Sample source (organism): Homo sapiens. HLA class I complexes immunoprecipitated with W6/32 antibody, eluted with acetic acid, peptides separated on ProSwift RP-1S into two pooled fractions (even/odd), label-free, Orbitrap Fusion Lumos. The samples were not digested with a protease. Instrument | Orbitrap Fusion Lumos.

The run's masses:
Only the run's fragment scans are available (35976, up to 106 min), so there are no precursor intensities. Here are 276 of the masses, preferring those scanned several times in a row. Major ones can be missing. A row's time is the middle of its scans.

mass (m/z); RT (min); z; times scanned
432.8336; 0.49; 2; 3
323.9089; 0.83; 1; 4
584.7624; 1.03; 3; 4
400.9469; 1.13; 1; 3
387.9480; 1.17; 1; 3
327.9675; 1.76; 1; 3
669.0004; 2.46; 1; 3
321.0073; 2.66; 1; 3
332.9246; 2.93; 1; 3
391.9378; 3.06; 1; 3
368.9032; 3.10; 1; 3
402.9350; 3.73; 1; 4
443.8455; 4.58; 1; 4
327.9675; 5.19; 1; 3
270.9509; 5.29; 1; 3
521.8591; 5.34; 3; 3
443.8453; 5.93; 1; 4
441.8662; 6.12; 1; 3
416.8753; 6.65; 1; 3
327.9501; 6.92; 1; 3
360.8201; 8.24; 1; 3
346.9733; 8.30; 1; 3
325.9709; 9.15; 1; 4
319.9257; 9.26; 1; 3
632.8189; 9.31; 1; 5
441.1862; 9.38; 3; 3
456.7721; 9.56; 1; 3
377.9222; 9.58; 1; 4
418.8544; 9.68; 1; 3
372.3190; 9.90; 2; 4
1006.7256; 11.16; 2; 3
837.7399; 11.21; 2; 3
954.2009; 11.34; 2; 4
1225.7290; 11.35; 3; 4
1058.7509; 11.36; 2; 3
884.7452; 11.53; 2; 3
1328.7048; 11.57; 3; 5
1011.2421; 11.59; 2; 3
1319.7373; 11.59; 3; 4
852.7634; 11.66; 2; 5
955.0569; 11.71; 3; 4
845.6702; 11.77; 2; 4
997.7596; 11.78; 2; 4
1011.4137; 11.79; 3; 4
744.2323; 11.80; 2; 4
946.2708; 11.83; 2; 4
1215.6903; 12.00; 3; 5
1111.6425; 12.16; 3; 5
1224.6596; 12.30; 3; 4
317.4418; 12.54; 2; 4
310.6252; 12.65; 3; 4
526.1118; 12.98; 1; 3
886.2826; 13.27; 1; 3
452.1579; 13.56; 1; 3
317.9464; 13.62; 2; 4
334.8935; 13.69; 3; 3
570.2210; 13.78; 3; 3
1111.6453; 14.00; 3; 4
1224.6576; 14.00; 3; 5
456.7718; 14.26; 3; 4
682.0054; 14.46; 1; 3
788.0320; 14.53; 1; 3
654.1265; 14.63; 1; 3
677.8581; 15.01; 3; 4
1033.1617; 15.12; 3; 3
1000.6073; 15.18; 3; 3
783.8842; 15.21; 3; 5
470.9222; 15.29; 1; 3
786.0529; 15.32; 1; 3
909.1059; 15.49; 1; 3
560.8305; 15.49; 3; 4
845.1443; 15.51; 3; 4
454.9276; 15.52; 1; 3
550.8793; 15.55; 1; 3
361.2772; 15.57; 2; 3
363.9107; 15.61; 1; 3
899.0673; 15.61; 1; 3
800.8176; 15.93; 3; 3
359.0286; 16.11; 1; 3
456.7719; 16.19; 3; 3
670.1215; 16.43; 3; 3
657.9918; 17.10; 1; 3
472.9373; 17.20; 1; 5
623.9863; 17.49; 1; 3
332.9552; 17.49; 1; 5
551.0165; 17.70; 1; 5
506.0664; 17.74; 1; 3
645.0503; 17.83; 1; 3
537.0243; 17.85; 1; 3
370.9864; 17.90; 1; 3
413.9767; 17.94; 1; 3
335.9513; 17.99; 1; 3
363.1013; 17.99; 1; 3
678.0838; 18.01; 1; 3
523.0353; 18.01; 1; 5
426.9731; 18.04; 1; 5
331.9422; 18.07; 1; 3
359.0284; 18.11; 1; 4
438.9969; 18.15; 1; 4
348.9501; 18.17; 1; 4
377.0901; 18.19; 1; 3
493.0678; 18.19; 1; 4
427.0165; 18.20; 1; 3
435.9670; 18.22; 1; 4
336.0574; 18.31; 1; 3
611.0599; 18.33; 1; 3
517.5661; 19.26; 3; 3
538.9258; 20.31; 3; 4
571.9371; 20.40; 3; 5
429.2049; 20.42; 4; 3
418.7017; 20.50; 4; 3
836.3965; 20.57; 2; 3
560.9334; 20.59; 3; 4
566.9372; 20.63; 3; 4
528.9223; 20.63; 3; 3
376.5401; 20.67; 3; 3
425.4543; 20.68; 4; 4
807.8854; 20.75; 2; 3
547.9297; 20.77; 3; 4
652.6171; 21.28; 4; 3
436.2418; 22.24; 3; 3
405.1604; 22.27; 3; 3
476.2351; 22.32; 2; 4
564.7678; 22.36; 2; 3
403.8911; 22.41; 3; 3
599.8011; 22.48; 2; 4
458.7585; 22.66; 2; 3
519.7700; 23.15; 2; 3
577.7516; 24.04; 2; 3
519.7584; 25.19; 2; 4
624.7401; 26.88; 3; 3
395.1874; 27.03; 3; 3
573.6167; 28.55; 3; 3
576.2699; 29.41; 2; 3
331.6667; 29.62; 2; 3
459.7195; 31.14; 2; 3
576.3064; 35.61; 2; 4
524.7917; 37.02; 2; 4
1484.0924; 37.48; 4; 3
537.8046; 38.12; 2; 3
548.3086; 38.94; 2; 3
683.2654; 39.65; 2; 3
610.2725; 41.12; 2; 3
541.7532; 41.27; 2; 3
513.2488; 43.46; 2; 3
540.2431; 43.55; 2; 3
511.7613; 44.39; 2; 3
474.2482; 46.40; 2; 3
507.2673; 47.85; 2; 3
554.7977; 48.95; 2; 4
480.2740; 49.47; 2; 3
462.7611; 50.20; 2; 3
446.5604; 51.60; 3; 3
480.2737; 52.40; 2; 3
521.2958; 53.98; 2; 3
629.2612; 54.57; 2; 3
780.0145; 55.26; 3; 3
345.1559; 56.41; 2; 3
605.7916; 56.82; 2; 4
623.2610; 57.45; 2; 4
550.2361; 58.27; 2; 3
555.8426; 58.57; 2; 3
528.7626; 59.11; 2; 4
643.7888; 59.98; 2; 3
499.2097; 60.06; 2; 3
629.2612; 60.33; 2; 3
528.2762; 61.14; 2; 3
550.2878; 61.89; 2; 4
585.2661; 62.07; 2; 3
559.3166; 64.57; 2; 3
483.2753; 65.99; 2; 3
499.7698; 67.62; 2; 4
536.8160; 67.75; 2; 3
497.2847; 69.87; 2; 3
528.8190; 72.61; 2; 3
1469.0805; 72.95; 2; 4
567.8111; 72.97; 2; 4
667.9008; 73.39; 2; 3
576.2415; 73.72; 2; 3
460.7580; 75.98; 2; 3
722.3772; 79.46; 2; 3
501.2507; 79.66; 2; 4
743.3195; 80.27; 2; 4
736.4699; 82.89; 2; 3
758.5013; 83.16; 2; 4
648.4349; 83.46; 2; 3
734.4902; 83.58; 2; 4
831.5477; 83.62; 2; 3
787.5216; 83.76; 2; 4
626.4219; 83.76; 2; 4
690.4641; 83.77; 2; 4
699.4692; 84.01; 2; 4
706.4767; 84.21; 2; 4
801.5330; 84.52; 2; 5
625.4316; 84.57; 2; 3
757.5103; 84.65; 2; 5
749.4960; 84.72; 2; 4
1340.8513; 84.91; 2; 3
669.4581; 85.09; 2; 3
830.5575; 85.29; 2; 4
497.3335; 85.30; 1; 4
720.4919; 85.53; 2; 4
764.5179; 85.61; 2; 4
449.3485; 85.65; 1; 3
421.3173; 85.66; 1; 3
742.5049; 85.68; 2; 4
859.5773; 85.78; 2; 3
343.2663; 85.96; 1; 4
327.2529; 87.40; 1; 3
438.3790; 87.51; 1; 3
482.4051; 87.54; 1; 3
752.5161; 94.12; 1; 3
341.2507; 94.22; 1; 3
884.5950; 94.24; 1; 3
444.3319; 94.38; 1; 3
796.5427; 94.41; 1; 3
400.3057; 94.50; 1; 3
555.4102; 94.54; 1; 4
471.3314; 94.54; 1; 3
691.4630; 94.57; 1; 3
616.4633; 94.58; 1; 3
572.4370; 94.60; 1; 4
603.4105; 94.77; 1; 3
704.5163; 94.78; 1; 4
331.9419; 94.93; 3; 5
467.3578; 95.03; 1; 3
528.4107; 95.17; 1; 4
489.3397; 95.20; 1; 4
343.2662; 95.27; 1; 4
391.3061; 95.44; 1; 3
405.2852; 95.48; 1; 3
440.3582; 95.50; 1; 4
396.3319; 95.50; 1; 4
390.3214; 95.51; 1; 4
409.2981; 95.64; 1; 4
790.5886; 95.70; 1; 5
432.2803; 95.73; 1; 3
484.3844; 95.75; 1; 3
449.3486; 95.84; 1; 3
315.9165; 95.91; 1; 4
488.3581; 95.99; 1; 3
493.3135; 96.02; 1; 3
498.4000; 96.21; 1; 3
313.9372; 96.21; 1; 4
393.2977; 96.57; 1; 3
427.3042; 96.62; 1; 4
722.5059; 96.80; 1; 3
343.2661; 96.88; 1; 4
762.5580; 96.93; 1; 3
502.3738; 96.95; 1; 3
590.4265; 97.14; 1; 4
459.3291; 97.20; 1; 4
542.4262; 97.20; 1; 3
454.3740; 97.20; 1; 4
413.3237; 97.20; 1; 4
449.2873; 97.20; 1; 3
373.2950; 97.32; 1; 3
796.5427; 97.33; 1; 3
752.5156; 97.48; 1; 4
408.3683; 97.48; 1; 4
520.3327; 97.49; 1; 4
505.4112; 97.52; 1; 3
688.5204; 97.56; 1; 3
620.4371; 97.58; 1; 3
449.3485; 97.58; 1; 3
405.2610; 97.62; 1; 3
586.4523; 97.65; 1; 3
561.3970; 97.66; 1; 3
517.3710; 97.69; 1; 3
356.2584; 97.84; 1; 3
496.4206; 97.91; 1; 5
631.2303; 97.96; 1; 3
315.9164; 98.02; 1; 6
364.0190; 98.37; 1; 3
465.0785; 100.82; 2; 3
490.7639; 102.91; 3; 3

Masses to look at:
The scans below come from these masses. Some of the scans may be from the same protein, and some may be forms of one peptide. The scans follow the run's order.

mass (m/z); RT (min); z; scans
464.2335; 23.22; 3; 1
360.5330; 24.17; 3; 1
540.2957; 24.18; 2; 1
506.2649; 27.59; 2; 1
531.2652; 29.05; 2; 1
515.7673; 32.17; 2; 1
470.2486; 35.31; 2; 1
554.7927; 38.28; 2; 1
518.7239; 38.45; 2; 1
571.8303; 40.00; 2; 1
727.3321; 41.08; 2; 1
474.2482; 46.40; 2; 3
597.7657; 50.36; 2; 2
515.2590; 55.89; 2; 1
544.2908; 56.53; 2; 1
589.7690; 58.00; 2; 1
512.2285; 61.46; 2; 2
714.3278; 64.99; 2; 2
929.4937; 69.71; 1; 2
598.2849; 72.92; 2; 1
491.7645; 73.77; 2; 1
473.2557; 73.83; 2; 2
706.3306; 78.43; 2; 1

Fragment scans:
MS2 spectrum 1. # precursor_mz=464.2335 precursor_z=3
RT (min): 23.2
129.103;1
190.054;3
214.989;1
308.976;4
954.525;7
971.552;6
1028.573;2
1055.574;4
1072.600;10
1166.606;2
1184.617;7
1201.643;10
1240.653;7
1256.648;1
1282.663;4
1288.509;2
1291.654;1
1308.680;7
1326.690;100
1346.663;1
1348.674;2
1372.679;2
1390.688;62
Likeliest peptide: (ac)-M(ox)ETPSQRRATR
Certainty: probable
Source protein: Prelamin-A/C (LMNA, P02545)
Labelled peaks:
971.552 → y8
1072.600 → y9
1201.643 → y10
190.054 → b1
954.525 → y8-17
1055.574 → y9-17
1184.617 → y10-17
1390.688 → parent

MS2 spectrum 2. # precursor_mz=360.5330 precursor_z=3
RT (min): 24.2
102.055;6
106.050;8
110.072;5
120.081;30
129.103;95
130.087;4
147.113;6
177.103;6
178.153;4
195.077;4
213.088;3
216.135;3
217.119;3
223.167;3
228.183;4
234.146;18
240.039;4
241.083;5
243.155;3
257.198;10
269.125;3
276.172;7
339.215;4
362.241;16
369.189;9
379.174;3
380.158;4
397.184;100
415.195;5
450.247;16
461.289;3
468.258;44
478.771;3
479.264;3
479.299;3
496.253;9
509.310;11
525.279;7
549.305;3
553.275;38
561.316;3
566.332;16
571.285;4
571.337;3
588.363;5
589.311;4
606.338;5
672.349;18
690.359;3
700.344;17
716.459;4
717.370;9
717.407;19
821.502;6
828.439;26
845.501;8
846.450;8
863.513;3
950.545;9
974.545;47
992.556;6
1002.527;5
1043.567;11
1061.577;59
Likeliest peptide: EERVGFKKS
Certainty: secure
Source protein: Leucine-zipper-like transcriptional regulator 1 (LZTR1, Q8N653)
Labelled peaks:
106.050 → y1
234.146 → y2
362.241 → y3
509.310 → y4
566.332 → y5
821.502 → y7
950.545 → y8
415.195 → b3
571.285 → b5
846.450 → b7
974.545 → b8
216.135 → y2-18
217.119 → y2-17
549.305 → y5-17
241.083 → b2-18
397.184 → b3-18
496.253 → b4-18
553.275 → b5-18
700.344 → b6-18
828.439 → b7-18
478.771 → b8-18^2+
479.264 → b8-17^2+
102.055 → a1
257.198 → int KK
276.172 → int FK
461.289 → int GFKK
120.081 → imm(F)

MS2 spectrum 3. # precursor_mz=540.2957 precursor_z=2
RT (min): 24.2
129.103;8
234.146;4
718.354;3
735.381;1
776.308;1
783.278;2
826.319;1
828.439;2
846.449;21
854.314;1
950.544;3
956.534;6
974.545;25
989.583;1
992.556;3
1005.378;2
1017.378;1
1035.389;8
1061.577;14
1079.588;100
Same neutral mass as scan 2, in a different charge state and at about the same time. The peaks in common include that scan's b7, b8, y2 and y8.
Likeliest peptide: EERVGFKKS
Certainty: secure
Source protein: Leucine-zipper-like transcriptional regulator 1 (LZTR1, Q8N653)
Labelled peaks:
234.146 → y2
950.544 → y8
718.354 → b6
846.449 → b7
974.545 → b8
828.439 → b7-18
956.534 → b8-18
1079.588 → parent

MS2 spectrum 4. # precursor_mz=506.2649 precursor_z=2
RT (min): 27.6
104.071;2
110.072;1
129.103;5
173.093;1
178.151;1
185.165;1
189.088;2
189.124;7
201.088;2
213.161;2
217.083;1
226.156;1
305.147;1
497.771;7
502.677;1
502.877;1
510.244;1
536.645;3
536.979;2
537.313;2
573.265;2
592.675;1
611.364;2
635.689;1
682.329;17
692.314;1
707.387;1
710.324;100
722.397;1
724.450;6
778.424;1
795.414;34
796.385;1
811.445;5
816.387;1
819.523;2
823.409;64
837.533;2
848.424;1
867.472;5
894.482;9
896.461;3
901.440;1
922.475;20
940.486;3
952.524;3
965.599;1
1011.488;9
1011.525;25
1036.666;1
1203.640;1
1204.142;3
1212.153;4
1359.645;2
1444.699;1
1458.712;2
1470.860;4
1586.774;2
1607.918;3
Likeliest peptide: AESREHIVA
Certainty: secure
Source protein: Tyrosine-protein phosphatase non-receptor type 3 (PTPN3, P26045)
Labelled peaks:
189.124 → y2
811.445 → y7
940.486 → y8
201.088 → b2
573.265 → b5
710.324 → b6
823.409 → b7
922.475 → b8
707.387 → y6-17
692.314 → b6-18
173.093 → a2
682.329 → a6
795.414 → a7
894.482 → a8
1011.525 → parent
185.165 → int IV-28
189.088 → int ES-28
213.161 → int IV
217.083 → int ES
510.244 → int SREH
110.072 → imm(H)

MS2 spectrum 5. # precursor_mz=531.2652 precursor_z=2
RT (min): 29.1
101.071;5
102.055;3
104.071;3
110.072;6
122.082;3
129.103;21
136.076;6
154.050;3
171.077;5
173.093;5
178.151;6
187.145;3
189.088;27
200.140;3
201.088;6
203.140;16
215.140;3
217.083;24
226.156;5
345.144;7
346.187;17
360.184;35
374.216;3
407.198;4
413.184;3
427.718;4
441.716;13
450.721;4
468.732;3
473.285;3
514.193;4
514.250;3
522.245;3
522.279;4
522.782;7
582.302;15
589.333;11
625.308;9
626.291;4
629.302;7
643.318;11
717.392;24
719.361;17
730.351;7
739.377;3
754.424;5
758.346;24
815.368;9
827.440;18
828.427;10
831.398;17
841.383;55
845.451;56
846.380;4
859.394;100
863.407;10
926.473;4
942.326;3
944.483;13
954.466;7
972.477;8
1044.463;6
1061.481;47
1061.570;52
Likeliest peptide: SEQQRETLA
Certainty: secure
Source protein: Prefoldin subunit 6 (PFDN6, O15212)
Labelled peaks:
203.140 → y2
589.333 → y5
717.392 → y6
845.451 → y7
217.083 → b2
345.144 → b3
629.302 → b5
758.346 → b6
859.394 → b7
972.477 → b8
827.440 → y7-18
828.427 → y7-17
841.383 → b7-18
954.466 → b8-18
189.088 → a2
730.351 → a6
831.398 → a7
944.483 → a8
187.145 → int TL-28
215.140 → int TL
101.071 → imm(Q)
102.055 → imm(E)

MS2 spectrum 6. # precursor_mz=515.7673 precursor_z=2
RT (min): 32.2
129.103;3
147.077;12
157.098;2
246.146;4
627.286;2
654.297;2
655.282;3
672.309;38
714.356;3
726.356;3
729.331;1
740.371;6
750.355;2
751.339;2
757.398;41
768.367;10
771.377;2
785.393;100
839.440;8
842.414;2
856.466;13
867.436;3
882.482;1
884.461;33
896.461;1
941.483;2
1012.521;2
Likeliest peptide: AERNSNLVGA
Certainty: probable
Source protein: Prelamin-A/C (LMNA, P02545)
Labelled peaks:
147.077 → y2
246.146 → y3
672.309 → b6
785.393 → b7
884.461 → b8
941.483 → b9
654.297 → b6-18
655.282 → b6-17
768.367 → b7-17
867.436 → b8-17
757.398 → a7
856.466 → a8
129.103 → int VG-28
157.098 → int VG

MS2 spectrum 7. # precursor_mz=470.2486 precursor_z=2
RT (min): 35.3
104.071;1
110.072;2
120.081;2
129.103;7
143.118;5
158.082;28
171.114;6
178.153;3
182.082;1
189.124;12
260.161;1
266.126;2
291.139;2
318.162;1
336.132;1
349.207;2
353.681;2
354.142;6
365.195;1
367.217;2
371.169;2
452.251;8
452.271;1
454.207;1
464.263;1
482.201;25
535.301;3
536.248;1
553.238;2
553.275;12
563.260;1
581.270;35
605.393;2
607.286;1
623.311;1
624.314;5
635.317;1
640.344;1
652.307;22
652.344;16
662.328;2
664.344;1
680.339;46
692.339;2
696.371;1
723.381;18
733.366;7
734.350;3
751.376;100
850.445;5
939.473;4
Likeliest peptide: SEHQVVAVA
Certainty: secure
Source protein: Trans-1,2-dihydrobenzene-1,2-diol dehydrogenase (DHDH, Q9UQ10)
Labelled peaks:
189.124 → y2
260.161 → y3
354.142 → b3
482.201 → b4
581.270 → b5
291.139 → b5^2+
680.339 → b6
751.376 → b7
850.445 → b8
171.114 → y2-18
336.132 → b3-18
563.260 → b5-18
662.328 → b6-18
733.366 → b7-18
734.350 → b7-17
454.207 → a4
553.275 → a5
652.344 → a6
723.381 → a7
266.126 → int HQ
365.195 → int HQV
464.263 → int HQVV
110.072 → imm(H)

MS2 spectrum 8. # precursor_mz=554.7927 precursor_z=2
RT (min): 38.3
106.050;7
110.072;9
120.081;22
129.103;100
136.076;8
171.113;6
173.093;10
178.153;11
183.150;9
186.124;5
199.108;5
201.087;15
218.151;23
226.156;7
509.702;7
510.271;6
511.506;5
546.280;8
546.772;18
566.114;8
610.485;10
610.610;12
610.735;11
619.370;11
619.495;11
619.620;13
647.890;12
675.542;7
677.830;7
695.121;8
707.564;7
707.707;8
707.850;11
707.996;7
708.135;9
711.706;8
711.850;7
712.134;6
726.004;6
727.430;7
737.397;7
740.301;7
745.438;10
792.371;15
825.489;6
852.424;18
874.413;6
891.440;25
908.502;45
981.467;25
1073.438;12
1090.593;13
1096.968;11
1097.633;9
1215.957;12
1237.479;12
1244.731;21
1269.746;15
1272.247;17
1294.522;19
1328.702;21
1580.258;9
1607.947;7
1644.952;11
Likeliest peptide: AEYKNWVKA
Certainty: secure
Source protein: Uncharacterized protein CXorf38 (CXorf38, Q8TB03)
Labelled peaks:
218.151 → y2
745.438 → y6
908.502 → y7
201.087 → b2
792.371 → b6
891.440 → b7
510.271 → b8^2+
874.413 → b7-17
173.093 → a2
546.280 → parent-17^2+
136.076 → imm(Y)

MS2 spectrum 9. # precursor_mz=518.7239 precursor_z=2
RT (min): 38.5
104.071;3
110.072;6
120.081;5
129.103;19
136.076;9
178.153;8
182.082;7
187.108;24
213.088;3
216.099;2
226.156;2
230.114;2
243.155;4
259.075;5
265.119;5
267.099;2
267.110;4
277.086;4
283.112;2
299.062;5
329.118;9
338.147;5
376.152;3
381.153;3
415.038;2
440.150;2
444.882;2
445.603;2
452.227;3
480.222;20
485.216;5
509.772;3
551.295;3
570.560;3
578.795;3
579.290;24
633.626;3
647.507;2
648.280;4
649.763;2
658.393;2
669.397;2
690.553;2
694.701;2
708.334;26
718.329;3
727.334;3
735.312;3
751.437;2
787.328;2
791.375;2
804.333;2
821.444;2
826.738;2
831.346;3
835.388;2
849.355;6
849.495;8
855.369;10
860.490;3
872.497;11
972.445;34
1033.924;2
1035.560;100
Likeliest peptide: HENVVEM(ox)Y
Certainty: secure
Source protein: Serine/threonine-protein kinase PAK 4 (PAK4, O96013)
Labelled peaks:
182.082 → y1
329.118 → y2
267.110 → b2
381.153 → b3
480.222 → b4
579.290 → b5
708.334 → b6
855.369 → b7
265.119 → y2-64
440.150 → y3-18
835.388 → y7-64
791.375 → b7-64
452.227 → a4
551.295 → a5
376.152 → int VEM(ox)
110.072 → imm(H)
136.076 → imm(Y)

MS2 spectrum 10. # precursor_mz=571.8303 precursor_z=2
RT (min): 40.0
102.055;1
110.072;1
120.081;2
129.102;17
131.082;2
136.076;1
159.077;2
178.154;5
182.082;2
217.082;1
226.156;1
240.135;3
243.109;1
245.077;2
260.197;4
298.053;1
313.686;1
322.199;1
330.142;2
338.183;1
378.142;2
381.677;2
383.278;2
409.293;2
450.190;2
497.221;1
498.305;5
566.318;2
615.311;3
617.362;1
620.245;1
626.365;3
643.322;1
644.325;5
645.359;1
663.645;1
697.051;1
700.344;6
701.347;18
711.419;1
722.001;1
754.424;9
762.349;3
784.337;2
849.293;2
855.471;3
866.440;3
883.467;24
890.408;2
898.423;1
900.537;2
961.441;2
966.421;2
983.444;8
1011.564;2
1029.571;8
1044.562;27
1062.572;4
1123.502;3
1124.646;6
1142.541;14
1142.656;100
Likeliest peptide: RLLDQQEKL
Certainty: probable
Source protein: Solute carrier family 38 member 10 (SLC38A10, Q9HBR0)
Labelled peaks:
260.197 → y2
645.359 → y5
383.278 → b3
498.305 → b4
626.365 → b5
313.686 → b5^2+
754.424 → b6
883.467 → b7
1011.564 → b8
866.440 → b7-17
855.471 → a7
1142.656 → parent
102.055 → imm(E)

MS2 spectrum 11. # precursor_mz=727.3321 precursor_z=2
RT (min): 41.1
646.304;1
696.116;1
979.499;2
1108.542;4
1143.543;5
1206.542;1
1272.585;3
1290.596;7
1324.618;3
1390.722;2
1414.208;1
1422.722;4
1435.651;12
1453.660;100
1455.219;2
Likeliest peptide: ETDEQRLRDEY
Certainty: probable
Source protein: General transcription and DNA repair factor IIH helicase subunit XPD (ERCC2, P18074)
Labelled peaks:
979.499 → y7
1108.542 → y8
1324.618 → y10
1143.543 → b9
1272.585 → b10
1206.542 → y9-17
1453.660 → parent

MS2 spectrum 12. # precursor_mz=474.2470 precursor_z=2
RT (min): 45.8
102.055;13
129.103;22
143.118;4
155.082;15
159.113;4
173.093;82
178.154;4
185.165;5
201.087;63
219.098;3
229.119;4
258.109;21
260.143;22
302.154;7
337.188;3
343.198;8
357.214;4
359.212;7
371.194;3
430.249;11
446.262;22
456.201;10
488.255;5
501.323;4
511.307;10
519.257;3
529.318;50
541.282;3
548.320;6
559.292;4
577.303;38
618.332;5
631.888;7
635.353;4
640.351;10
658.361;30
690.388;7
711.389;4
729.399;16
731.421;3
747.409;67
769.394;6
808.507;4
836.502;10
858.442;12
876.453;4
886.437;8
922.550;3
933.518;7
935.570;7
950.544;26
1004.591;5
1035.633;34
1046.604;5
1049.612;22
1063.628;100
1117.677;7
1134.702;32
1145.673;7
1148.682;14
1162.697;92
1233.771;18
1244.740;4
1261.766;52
Likeliest peptide: AEGLMKVEA
Certainty: secure
Source protein: Solute carrier family 38 member 10 (SLC38A10, Q9HBR0)
Labelled peaks:
219.098 → y2
446.262 → y4
577.303 → y5
690.388 → y6
747.409 → y7
876.453 → y8
201.087 → b2
258.109 → b3
371.194 → b4
729.399 → b7
858.442 → b8
559.292 → y5-18
337.188 → y6-17^2+
711.389 → b7-18
173.093 → a2
343.198 → a4
302.154 → int GLM
357.214 → int KVE
359.212 → int MKV
430.249 → int GLMK
488.255 → int MKVE
102.055 → imm(E)

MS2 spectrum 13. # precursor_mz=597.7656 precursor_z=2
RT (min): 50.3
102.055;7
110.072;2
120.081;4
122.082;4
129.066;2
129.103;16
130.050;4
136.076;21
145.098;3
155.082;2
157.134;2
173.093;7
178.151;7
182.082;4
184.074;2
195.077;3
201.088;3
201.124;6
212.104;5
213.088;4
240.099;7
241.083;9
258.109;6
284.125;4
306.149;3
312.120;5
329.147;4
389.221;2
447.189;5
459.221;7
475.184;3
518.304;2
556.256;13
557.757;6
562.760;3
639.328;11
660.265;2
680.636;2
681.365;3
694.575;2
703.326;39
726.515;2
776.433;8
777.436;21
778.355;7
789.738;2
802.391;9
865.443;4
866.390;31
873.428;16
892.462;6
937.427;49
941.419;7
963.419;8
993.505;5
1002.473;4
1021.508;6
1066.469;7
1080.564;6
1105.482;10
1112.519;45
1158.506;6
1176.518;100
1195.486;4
Likeliest peptide: QEAYFRYM(ox)A
Certainty: secure
Source protein: ATP-dependent RNA helicase DDX42 (DDX42, Q86XP3)
Labelled peaks:
556.256 → y4
703.326 → y5
866.390 → y6
937.427 → y7
1066.469 → y8
258.109 → b2
329.147 → b3
1105.482 → b8
173.093 → y2-64
639.328 → y5-64
802.391 → y6-64
873.428 → y7-64
1002.473 → y8-64
240.099 → b2-18
241.083 → b2-17
312.120 → b3-17
475.184 → b4-17
778.355 → b6-17
941.419 → b7-17
102.055 → imm(E)
120.081 → imm(F)
136.076 → imm(Y)

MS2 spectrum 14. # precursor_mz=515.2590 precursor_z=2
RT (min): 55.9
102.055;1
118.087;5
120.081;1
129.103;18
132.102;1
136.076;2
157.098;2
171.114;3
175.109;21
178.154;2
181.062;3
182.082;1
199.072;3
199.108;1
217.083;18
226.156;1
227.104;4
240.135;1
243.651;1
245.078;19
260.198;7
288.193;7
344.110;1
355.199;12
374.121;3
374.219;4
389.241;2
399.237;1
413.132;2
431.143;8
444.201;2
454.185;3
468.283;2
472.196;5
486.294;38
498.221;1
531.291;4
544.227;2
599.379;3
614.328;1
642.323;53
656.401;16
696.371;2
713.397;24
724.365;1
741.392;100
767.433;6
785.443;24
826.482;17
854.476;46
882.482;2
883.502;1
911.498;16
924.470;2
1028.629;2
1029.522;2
Likeliest peptide: DEEGLPEKL
Certainty: secure
Source protein: Non-POU domain-containing octamer-binding protein (NONO, Q15233)
Labelled peaks:
132.102 → y1
260.198 → y2
389.241 → y3
486.294 → y4
243.651 → y4^2+
599.379 → y5
656.401 → y6
785.443 → y7
245.078 → b2
374.121 → b3
431.143 → b4
544.227 → b5
468.283 → y4-18
767.433 → y7-18
413.132 → b4-18
217.083 → a2
355.199 → int PEK
102.055 → imm(E)

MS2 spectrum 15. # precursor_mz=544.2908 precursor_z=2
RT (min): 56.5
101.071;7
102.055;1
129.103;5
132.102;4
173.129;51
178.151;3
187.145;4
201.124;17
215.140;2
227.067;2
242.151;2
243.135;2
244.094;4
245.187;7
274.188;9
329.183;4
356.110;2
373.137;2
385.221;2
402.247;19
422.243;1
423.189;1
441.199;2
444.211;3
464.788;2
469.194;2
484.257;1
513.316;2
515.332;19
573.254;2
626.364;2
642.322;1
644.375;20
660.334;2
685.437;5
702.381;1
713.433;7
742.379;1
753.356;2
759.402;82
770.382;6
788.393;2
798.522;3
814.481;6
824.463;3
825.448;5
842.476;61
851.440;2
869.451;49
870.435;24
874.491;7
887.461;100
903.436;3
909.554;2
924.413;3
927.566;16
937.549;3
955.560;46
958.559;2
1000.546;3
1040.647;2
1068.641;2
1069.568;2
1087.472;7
Likeliest peptide: SLQDEIQRV
Certainty: secure
Source protein: WD repeat-containing protein 3 (WDR3, Q9UNX4)
Labelled peaks:
274.188 → y2
402.247 → y3
515.332 → y4
644.375 → y5
759.402 → y6
887.461 → y7
1000.546 → y8
201.124 → b2
329.183 → b3
444.211 → b4
573.254 → b5
385.221 → y3-17
626.364 → y5-18
742.379 → y6-17
869.451 → y7-18
870.435 → y7-17
173.129 → a2
215.140 → int EI-28
242.151 → int LQ
243.135 → int EI
244.094 → int QD
373.137 → int QDE
101.071 → imm(Q)
102.055 → imm(E)
Probable second peptide in the scan: KLRDSLELL (2+), giving y1 132.102, y2 245.187, b4 513.316, b6 713.433, b7 842.476, b8 955.560, y8 958.559

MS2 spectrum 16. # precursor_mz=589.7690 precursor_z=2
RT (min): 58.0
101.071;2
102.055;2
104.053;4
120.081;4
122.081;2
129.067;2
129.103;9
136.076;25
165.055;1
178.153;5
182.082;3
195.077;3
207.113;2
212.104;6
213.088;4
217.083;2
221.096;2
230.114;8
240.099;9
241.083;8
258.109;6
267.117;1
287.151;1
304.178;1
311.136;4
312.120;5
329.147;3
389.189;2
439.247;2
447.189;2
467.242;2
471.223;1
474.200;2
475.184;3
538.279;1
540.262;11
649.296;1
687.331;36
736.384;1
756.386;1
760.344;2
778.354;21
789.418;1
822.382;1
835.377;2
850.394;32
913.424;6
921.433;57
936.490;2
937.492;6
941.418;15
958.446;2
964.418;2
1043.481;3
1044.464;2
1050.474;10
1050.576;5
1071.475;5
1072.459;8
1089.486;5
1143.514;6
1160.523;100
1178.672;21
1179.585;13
Compared with scan 13, this peptide measures about 15.99 Da lighter. Recurring here: scan 13's b2 and b3. Moved by the same mass: that scan's b8 to 1089.486, y4 to 540.262, y5 to 687.331, y6 to 850.394, y7 to 921.433.
Likeliest peptide: QEAYFRYMA
Certainty: secure
Source protein: ATP-dependent RNA helicase DDX42 (DDX42, Q86XP3)
Labelled peaks:
221.096 → y2
540.262 → y4
687.331 → y5
850.394 → y6
921.433 → y7
1050.474 → y8
258.109 → b2
329.147 → b3
958.446 → b7
1089.486 → b8
240.099 → b2-18
241.083 → b2-17
311.136 → b3-18
312.120 → b3-17
474.200 → b4-18
475.184 → b4-17
778.354 → b6-17
389.189 → b6-18^2+
941.418 → b7-17
1071.475 → b8-18
1072.459 → b8-17
101.071 → a1
230.114 → a2
304.178 → int FR
467.242 → int YFR
538.279 → int AYFR
102.055 → imm(E)
104.053 → imm(M)
120.081 → imm(F)
136.076 → imm(Y)

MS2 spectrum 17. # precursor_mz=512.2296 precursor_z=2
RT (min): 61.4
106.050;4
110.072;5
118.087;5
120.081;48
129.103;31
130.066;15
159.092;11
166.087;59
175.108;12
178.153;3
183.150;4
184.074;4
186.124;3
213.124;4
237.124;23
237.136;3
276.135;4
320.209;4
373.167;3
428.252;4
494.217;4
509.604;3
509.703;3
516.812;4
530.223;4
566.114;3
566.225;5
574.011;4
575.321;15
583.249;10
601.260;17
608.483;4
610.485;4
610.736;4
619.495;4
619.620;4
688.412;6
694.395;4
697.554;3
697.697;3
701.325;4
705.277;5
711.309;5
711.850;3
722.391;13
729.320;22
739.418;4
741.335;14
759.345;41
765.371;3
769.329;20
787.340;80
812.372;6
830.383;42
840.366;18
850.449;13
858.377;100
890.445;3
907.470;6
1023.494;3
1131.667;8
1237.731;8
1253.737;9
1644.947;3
Likeliest peptide: EERDAWAF
Certainty: secure
Source protein: Pleckstrin-2 (PLEK2, Q9NYT0)
Labelled peaks:
166.087 → y1
237.124 → y2
765.371 → y6
530.223 → b4
601.260 → b5
787.340 → b6
858.377 → b7
583.249 → b5-18
769.329 → b6-18
840.366 → b7-18
759.345 → a6
830.383 → a7
120.081 → imm(F)
159.092 → imm(W)
Probable second peptide in the scan: KVAEFFQGV (2+), giving y1 118.087, y2 175.108, b4 428.252, b5 575.321, b6 722.391, b7 850.449, b8 907.470

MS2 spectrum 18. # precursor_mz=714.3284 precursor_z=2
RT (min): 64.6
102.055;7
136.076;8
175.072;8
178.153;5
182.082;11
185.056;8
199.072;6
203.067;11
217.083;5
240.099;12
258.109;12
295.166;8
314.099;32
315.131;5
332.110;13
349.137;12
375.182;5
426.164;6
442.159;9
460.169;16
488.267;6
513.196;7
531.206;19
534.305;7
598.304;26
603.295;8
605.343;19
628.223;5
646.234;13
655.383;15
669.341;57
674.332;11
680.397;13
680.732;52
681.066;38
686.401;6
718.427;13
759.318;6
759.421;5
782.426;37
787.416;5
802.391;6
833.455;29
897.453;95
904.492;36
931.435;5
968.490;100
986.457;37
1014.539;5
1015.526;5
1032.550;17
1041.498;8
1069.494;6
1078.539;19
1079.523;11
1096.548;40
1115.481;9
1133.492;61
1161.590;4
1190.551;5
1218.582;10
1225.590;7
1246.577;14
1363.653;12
Likeliest peptide: DSEQADIARM(ox)LY
Certainty: secure
Source protein: Zinc finger MYND domain-containing protein 11 (ZMYND11, Q15326)
Labelled peaks:
182.082 → y1
295.166 → y2
598.304 → y4
669.341 → y5
782.426 → y6
897.453 → y7
968.490 → y8
1096.548 → y9
1225.590 → y10
203.067 → b2
332.110 → b3
460.169 → b4
531.206 → b5
646.234 → b6
759.318 → b7
986.457 → b9
1133.492 → b10
1246.577 → b11
534.305 → y4-64
605.343 → y5-64
718.427 → y6-64
833.455 → y7-64
904.492 → y8-64
1032.550 → y9-64
1078.539 → y9-18
1079.523 → y9-17
1161.590 → y10-64
185.056 → b2-18
314.099 → b3-18
442.159 → b4-18
513.196 → b5-18
628.223 → b6-18
1069.494 → b10-64
1115.481 → b10-18
175.072 → a2
1218.582 → a11
199.072 → int SE-18
217.083 → int SE
240.099 → int EQ-18
258.109 → int EQ
315.131 → int QAD
375.182 → int ARM(ox)
488.267 → int IARM(ox)
102.055 → imm(E)
136.076 → imm(Y)

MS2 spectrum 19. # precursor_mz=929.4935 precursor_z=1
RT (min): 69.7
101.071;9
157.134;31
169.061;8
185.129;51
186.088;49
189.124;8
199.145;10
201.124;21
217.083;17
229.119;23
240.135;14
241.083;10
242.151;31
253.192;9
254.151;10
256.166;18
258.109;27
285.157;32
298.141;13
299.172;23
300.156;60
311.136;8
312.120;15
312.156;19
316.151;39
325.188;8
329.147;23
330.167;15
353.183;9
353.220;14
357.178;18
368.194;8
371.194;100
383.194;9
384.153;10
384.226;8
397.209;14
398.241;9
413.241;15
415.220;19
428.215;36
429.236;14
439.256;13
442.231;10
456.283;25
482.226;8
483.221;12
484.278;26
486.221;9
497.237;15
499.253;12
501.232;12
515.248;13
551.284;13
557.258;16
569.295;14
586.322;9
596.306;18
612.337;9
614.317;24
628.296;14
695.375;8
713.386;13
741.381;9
Likeliest peptide: ALADLQEAV
Certainty: secure
Source protein: Protein TANC1 (TANC1, Q9C0D5)
Labelled peaks:
189.124 → y2
185.129 → b2
256.166 → b3
371.194 → b4
484.278 → b5
612.337 → b6
741.381 → b7
300.156 → y3-18
428.215 → y4-18
353.183 → b4-18
157.134 → a2
456.283 → a5
713.386 → a7
311.136 → int QEA-18
329.147 → int QEA
357.178 → int DLQ
413.241 → int LADL
442.231 → int LQEA
486.221 → int DLQE
101.071 → imm(Q)

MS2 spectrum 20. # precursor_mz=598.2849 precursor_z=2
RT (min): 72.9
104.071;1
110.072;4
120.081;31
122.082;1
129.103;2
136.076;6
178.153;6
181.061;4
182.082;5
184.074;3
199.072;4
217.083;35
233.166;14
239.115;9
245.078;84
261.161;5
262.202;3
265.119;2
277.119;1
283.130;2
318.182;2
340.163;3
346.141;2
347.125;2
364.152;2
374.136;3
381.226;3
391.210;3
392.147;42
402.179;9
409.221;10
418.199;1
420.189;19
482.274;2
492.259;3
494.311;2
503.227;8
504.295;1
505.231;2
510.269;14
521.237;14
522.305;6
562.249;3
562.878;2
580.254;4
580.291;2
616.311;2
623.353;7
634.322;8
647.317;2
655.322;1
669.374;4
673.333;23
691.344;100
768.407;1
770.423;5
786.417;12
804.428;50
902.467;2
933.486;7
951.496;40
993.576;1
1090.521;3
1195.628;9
Likeliest peptide: DEFLGLTHTY
Certainty: secure
Source protein: Transmembrane 9 superfamily member 1 (TM9SF1, O15321)
Labelled peaks:
182.082 → y1
283.130 → y2
420.189 → y3
521.237 → y4
634.322 → y5
691.344 → y6
804.428 → y7
951.496 → y8
245.078 → b2
392.147 → b3
505.231 → b4
562.249 → b5
265.119 → y2-18
402.179 → y3-18
503.227 → y4-18
616.311 → y5-18
673.333 → y6-18
786.417 → y7-18
933.486 → y8-18
374.136 → b3-18
217.083 → a2
364.152 → a3
233.166 → int FL-28
239.115 → int TH
261.161 → int FL
277.119 → int EF
318.182 → int FLG
340.163 → int THT
409.221 → int GLTH
110.072 → imm(H)
120.081 → imm(F)
136.076 → imm(Y)

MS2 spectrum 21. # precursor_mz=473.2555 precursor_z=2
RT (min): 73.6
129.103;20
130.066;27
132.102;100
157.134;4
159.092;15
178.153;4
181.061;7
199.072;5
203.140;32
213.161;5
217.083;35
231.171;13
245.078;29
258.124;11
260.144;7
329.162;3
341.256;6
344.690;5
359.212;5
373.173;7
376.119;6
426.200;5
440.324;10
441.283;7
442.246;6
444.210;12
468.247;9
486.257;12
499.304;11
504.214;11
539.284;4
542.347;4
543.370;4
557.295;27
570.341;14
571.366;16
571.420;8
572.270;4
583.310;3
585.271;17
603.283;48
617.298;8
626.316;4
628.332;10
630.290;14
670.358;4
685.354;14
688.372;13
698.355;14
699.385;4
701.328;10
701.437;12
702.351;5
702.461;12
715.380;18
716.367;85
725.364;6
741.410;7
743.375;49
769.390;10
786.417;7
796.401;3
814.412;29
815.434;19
Likeliest peptide: DEKIAWAL
Certainty: secure
Source protein: Lactoylglutathione lyase (GLO1, Q04760)
Labelled peaks:
132.102 → y1
203.140 → y2
701.437 → y6
245.078 → b2
373.173 → b3
486.257 → b4
557.295 → b5
743.375 → b6
814.412 → b7
442.246 → y4-18
468.247 → b4-18
539.284 → b5-18
725.364 → b6-18
796.401 → b7-18
217.083 → a2
715.380 → a6
786.417 → a7
329.162 → int AWA
499.304 → int KIAW
159.092 → imm(W)
Probable second peptide in the scan: DEMKVLVL (2+), giving y2 231.171, b3 376.119, b4 504.214, y5 571.420, b5 603.283, y6 702.461, b6 716.367, b7 815.434

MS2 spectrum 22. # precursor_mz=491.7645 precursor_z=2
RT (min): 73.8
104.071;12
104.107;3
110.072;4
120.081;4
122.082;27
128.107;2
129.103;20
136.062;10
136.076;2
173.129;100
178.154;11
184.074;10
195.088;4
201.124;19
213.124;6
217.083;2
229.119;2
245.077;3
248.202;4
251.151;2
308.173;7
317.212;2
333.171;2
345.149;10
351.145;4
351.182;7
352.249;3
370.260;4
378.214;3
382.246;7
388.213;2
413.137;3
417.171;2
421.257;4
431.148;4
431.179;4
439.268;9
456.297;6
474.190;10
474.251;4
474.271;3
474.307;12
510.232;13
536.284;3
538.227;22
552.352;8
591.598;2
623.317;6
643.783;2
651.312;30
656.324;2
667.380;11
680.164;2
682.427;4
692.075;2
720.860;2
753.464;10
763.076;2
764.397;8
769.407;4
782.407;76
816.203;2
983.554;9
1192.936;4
Likeliest peptide: SIDDIGHLI
Certainty: secure
Source protein: Tetratricopeptide repeat protein 17 (TTC17, Q96AE7)
Labelled peaks:
382.246 → y3
439.268 → y4
552.352 → y5
667.380 → y6
782.407 → y7
201.124 → b2
431.179 → b4
421.257 → y4-18
764.397 → y7-18
173.129 → a2
195.088 → int GH
229.119 → int ID
251.151 → int HL
308.173 → int IGH
110.072 → imm(H)

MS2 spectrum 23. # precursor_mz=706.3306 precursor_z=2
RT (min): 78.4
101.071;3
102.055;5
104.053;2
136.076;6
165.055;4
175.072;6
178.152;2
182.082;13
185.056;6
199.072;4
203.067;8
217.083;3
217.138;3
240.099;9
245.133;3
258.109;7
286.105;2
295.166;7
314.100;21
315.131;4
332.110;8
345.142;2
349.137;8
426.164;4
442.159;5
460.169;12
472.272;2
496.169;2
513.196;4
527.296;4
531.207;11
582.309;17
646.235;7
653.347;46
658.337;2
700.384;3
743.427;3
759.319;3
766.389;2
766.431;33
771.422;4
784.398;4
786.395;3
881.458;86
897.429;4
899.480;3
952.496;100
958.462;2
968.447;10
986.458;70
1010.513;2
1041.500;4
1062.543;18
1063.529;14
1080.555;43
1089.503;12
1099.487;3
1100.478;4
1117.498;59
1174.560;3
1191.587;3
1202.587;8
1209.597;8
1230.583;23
Against scan 18, the neutral mass is about 16.00 Da lighter. The peaks in common include that scan's b3, b4, b5, b6, b7, b9, y1 and y2. Shifted by that mass: that scan's b10 to 1117.498, b11 to 1230.583, y4 to 582.309, y5 to 653.347, y6 to 766.431.
Likeliest peptide: DSEQADIARMLY
Certainty: secure
Source protein: Zinc finger MYND domain-containing protein 11 (ZMYND11, Q15326)
Labelled peaks:
182.082 → y1
295.166 → y2
582.309 → y4
653.347 → y5
766.431 → y6
881.458 → y7
952.496 → y8
1080.555 → y9
1209.597 → y10
203.067 → b2
332.110 → b3
460.169 → b4
531.207 → b5
646.235 → b6
759.319 → b7
986.458 → b9
1117.498 → b10
1230.583 → b11
1062.543 → y9-18
1063.529 → y9-17
1191.587 → y10-18
185.056 → b2-18
314.100 → b3-18
442.159 → b4-18
513.196 → b5-18
968.447 → b9-18
1099.487 → b10-18
1100.478 → b10-17
175.072 → a2
958.462 → a9
1089.503 → a10
1202.587 → a11
199.072 → int SE-18
217.083 → int SE
217.138 → int ML-28
240.099 → int EQ-18
245.133 → int ML
258.109 → int EQ
315.131 → int QAD
345.142 → int SEQ
472.272 → int IARM
101.071 → imm(Q)
102.055 → imm(E)
104.053 → imm(M)
136.076 → imm(Y)

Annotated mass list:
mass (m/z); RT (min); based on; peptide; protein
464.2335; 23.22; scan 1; (ac)-M(ox)ETPSQRRATR; LMNA
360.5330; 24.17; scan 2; EERVGFKKS; LZTR1
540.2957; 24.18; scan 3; EERVGFKKS; LZTR1
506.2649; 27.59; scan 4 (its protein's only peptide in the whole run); AESREHIVA; PTPN3 (rests on one peptide)
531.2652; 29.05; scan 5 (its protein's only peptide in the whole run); SEQQRETLA; PFDN6 (rests on one peptide)
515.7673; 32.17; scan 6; AERNSNLVGA; LMNA
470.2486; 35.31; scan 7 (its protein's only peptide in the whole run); SEHQVVAVA; DHDH (rests on one peptide)
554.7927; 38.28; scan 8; AEYKNWVKA; CXorf38
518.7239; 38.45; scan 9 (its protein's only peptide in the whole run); HENVVEM(ox)Y; PAK4 (rests on one peptide)
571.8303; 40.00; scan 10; RLLDQQEKL; SLC38A10
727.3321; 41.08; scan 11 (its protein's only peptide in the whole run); ETDEQRLRDEY; ERCC2 (rests on one peptide)
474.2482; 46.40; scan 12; AEGLMKVEA; SLC38A10
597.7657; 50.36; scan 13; QEAYFRYM(ox)A; DDX42
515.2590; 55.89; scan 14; DEEGLPEKL; NONO
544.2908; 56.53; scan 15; SLQDEIQRV; WDR3
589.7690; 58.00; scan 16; QEAYFRYMA; DDX42
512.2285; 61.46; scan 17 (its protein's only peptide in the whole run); EERDAWAF; PLEK2 (rests on one peptide)
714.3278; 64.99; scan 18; DSEQADIARM(ox)LY; ZMYND11
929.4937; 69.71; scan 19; ALADLQEAV; TANC1
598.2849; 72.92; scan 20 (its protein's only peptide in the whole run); DEFLGLTHTY; TM9SF1 (rests on one peptide)
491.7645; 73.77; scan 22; SIDDIGHLI; TTC17
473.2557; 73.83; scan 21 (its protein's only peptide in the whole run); DEKIAWAL; GLO1 (rests on one peptide)
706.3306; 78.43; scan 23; DSEQADIARMLY; ZMYND11

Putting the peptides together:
- Scans 1 and 6: 2 peptides of Prelamin-A/C (LMNA, P02545). These scans cover residues 1-11 and 278-287 of its 664 residues.
- Scans 10 and 12: 2 peptides of Solute carrier family 38 member 10 (SLC38A10, Q9HBR0). These scans cover residues 417-425 and 714-722 of its 1119 residues.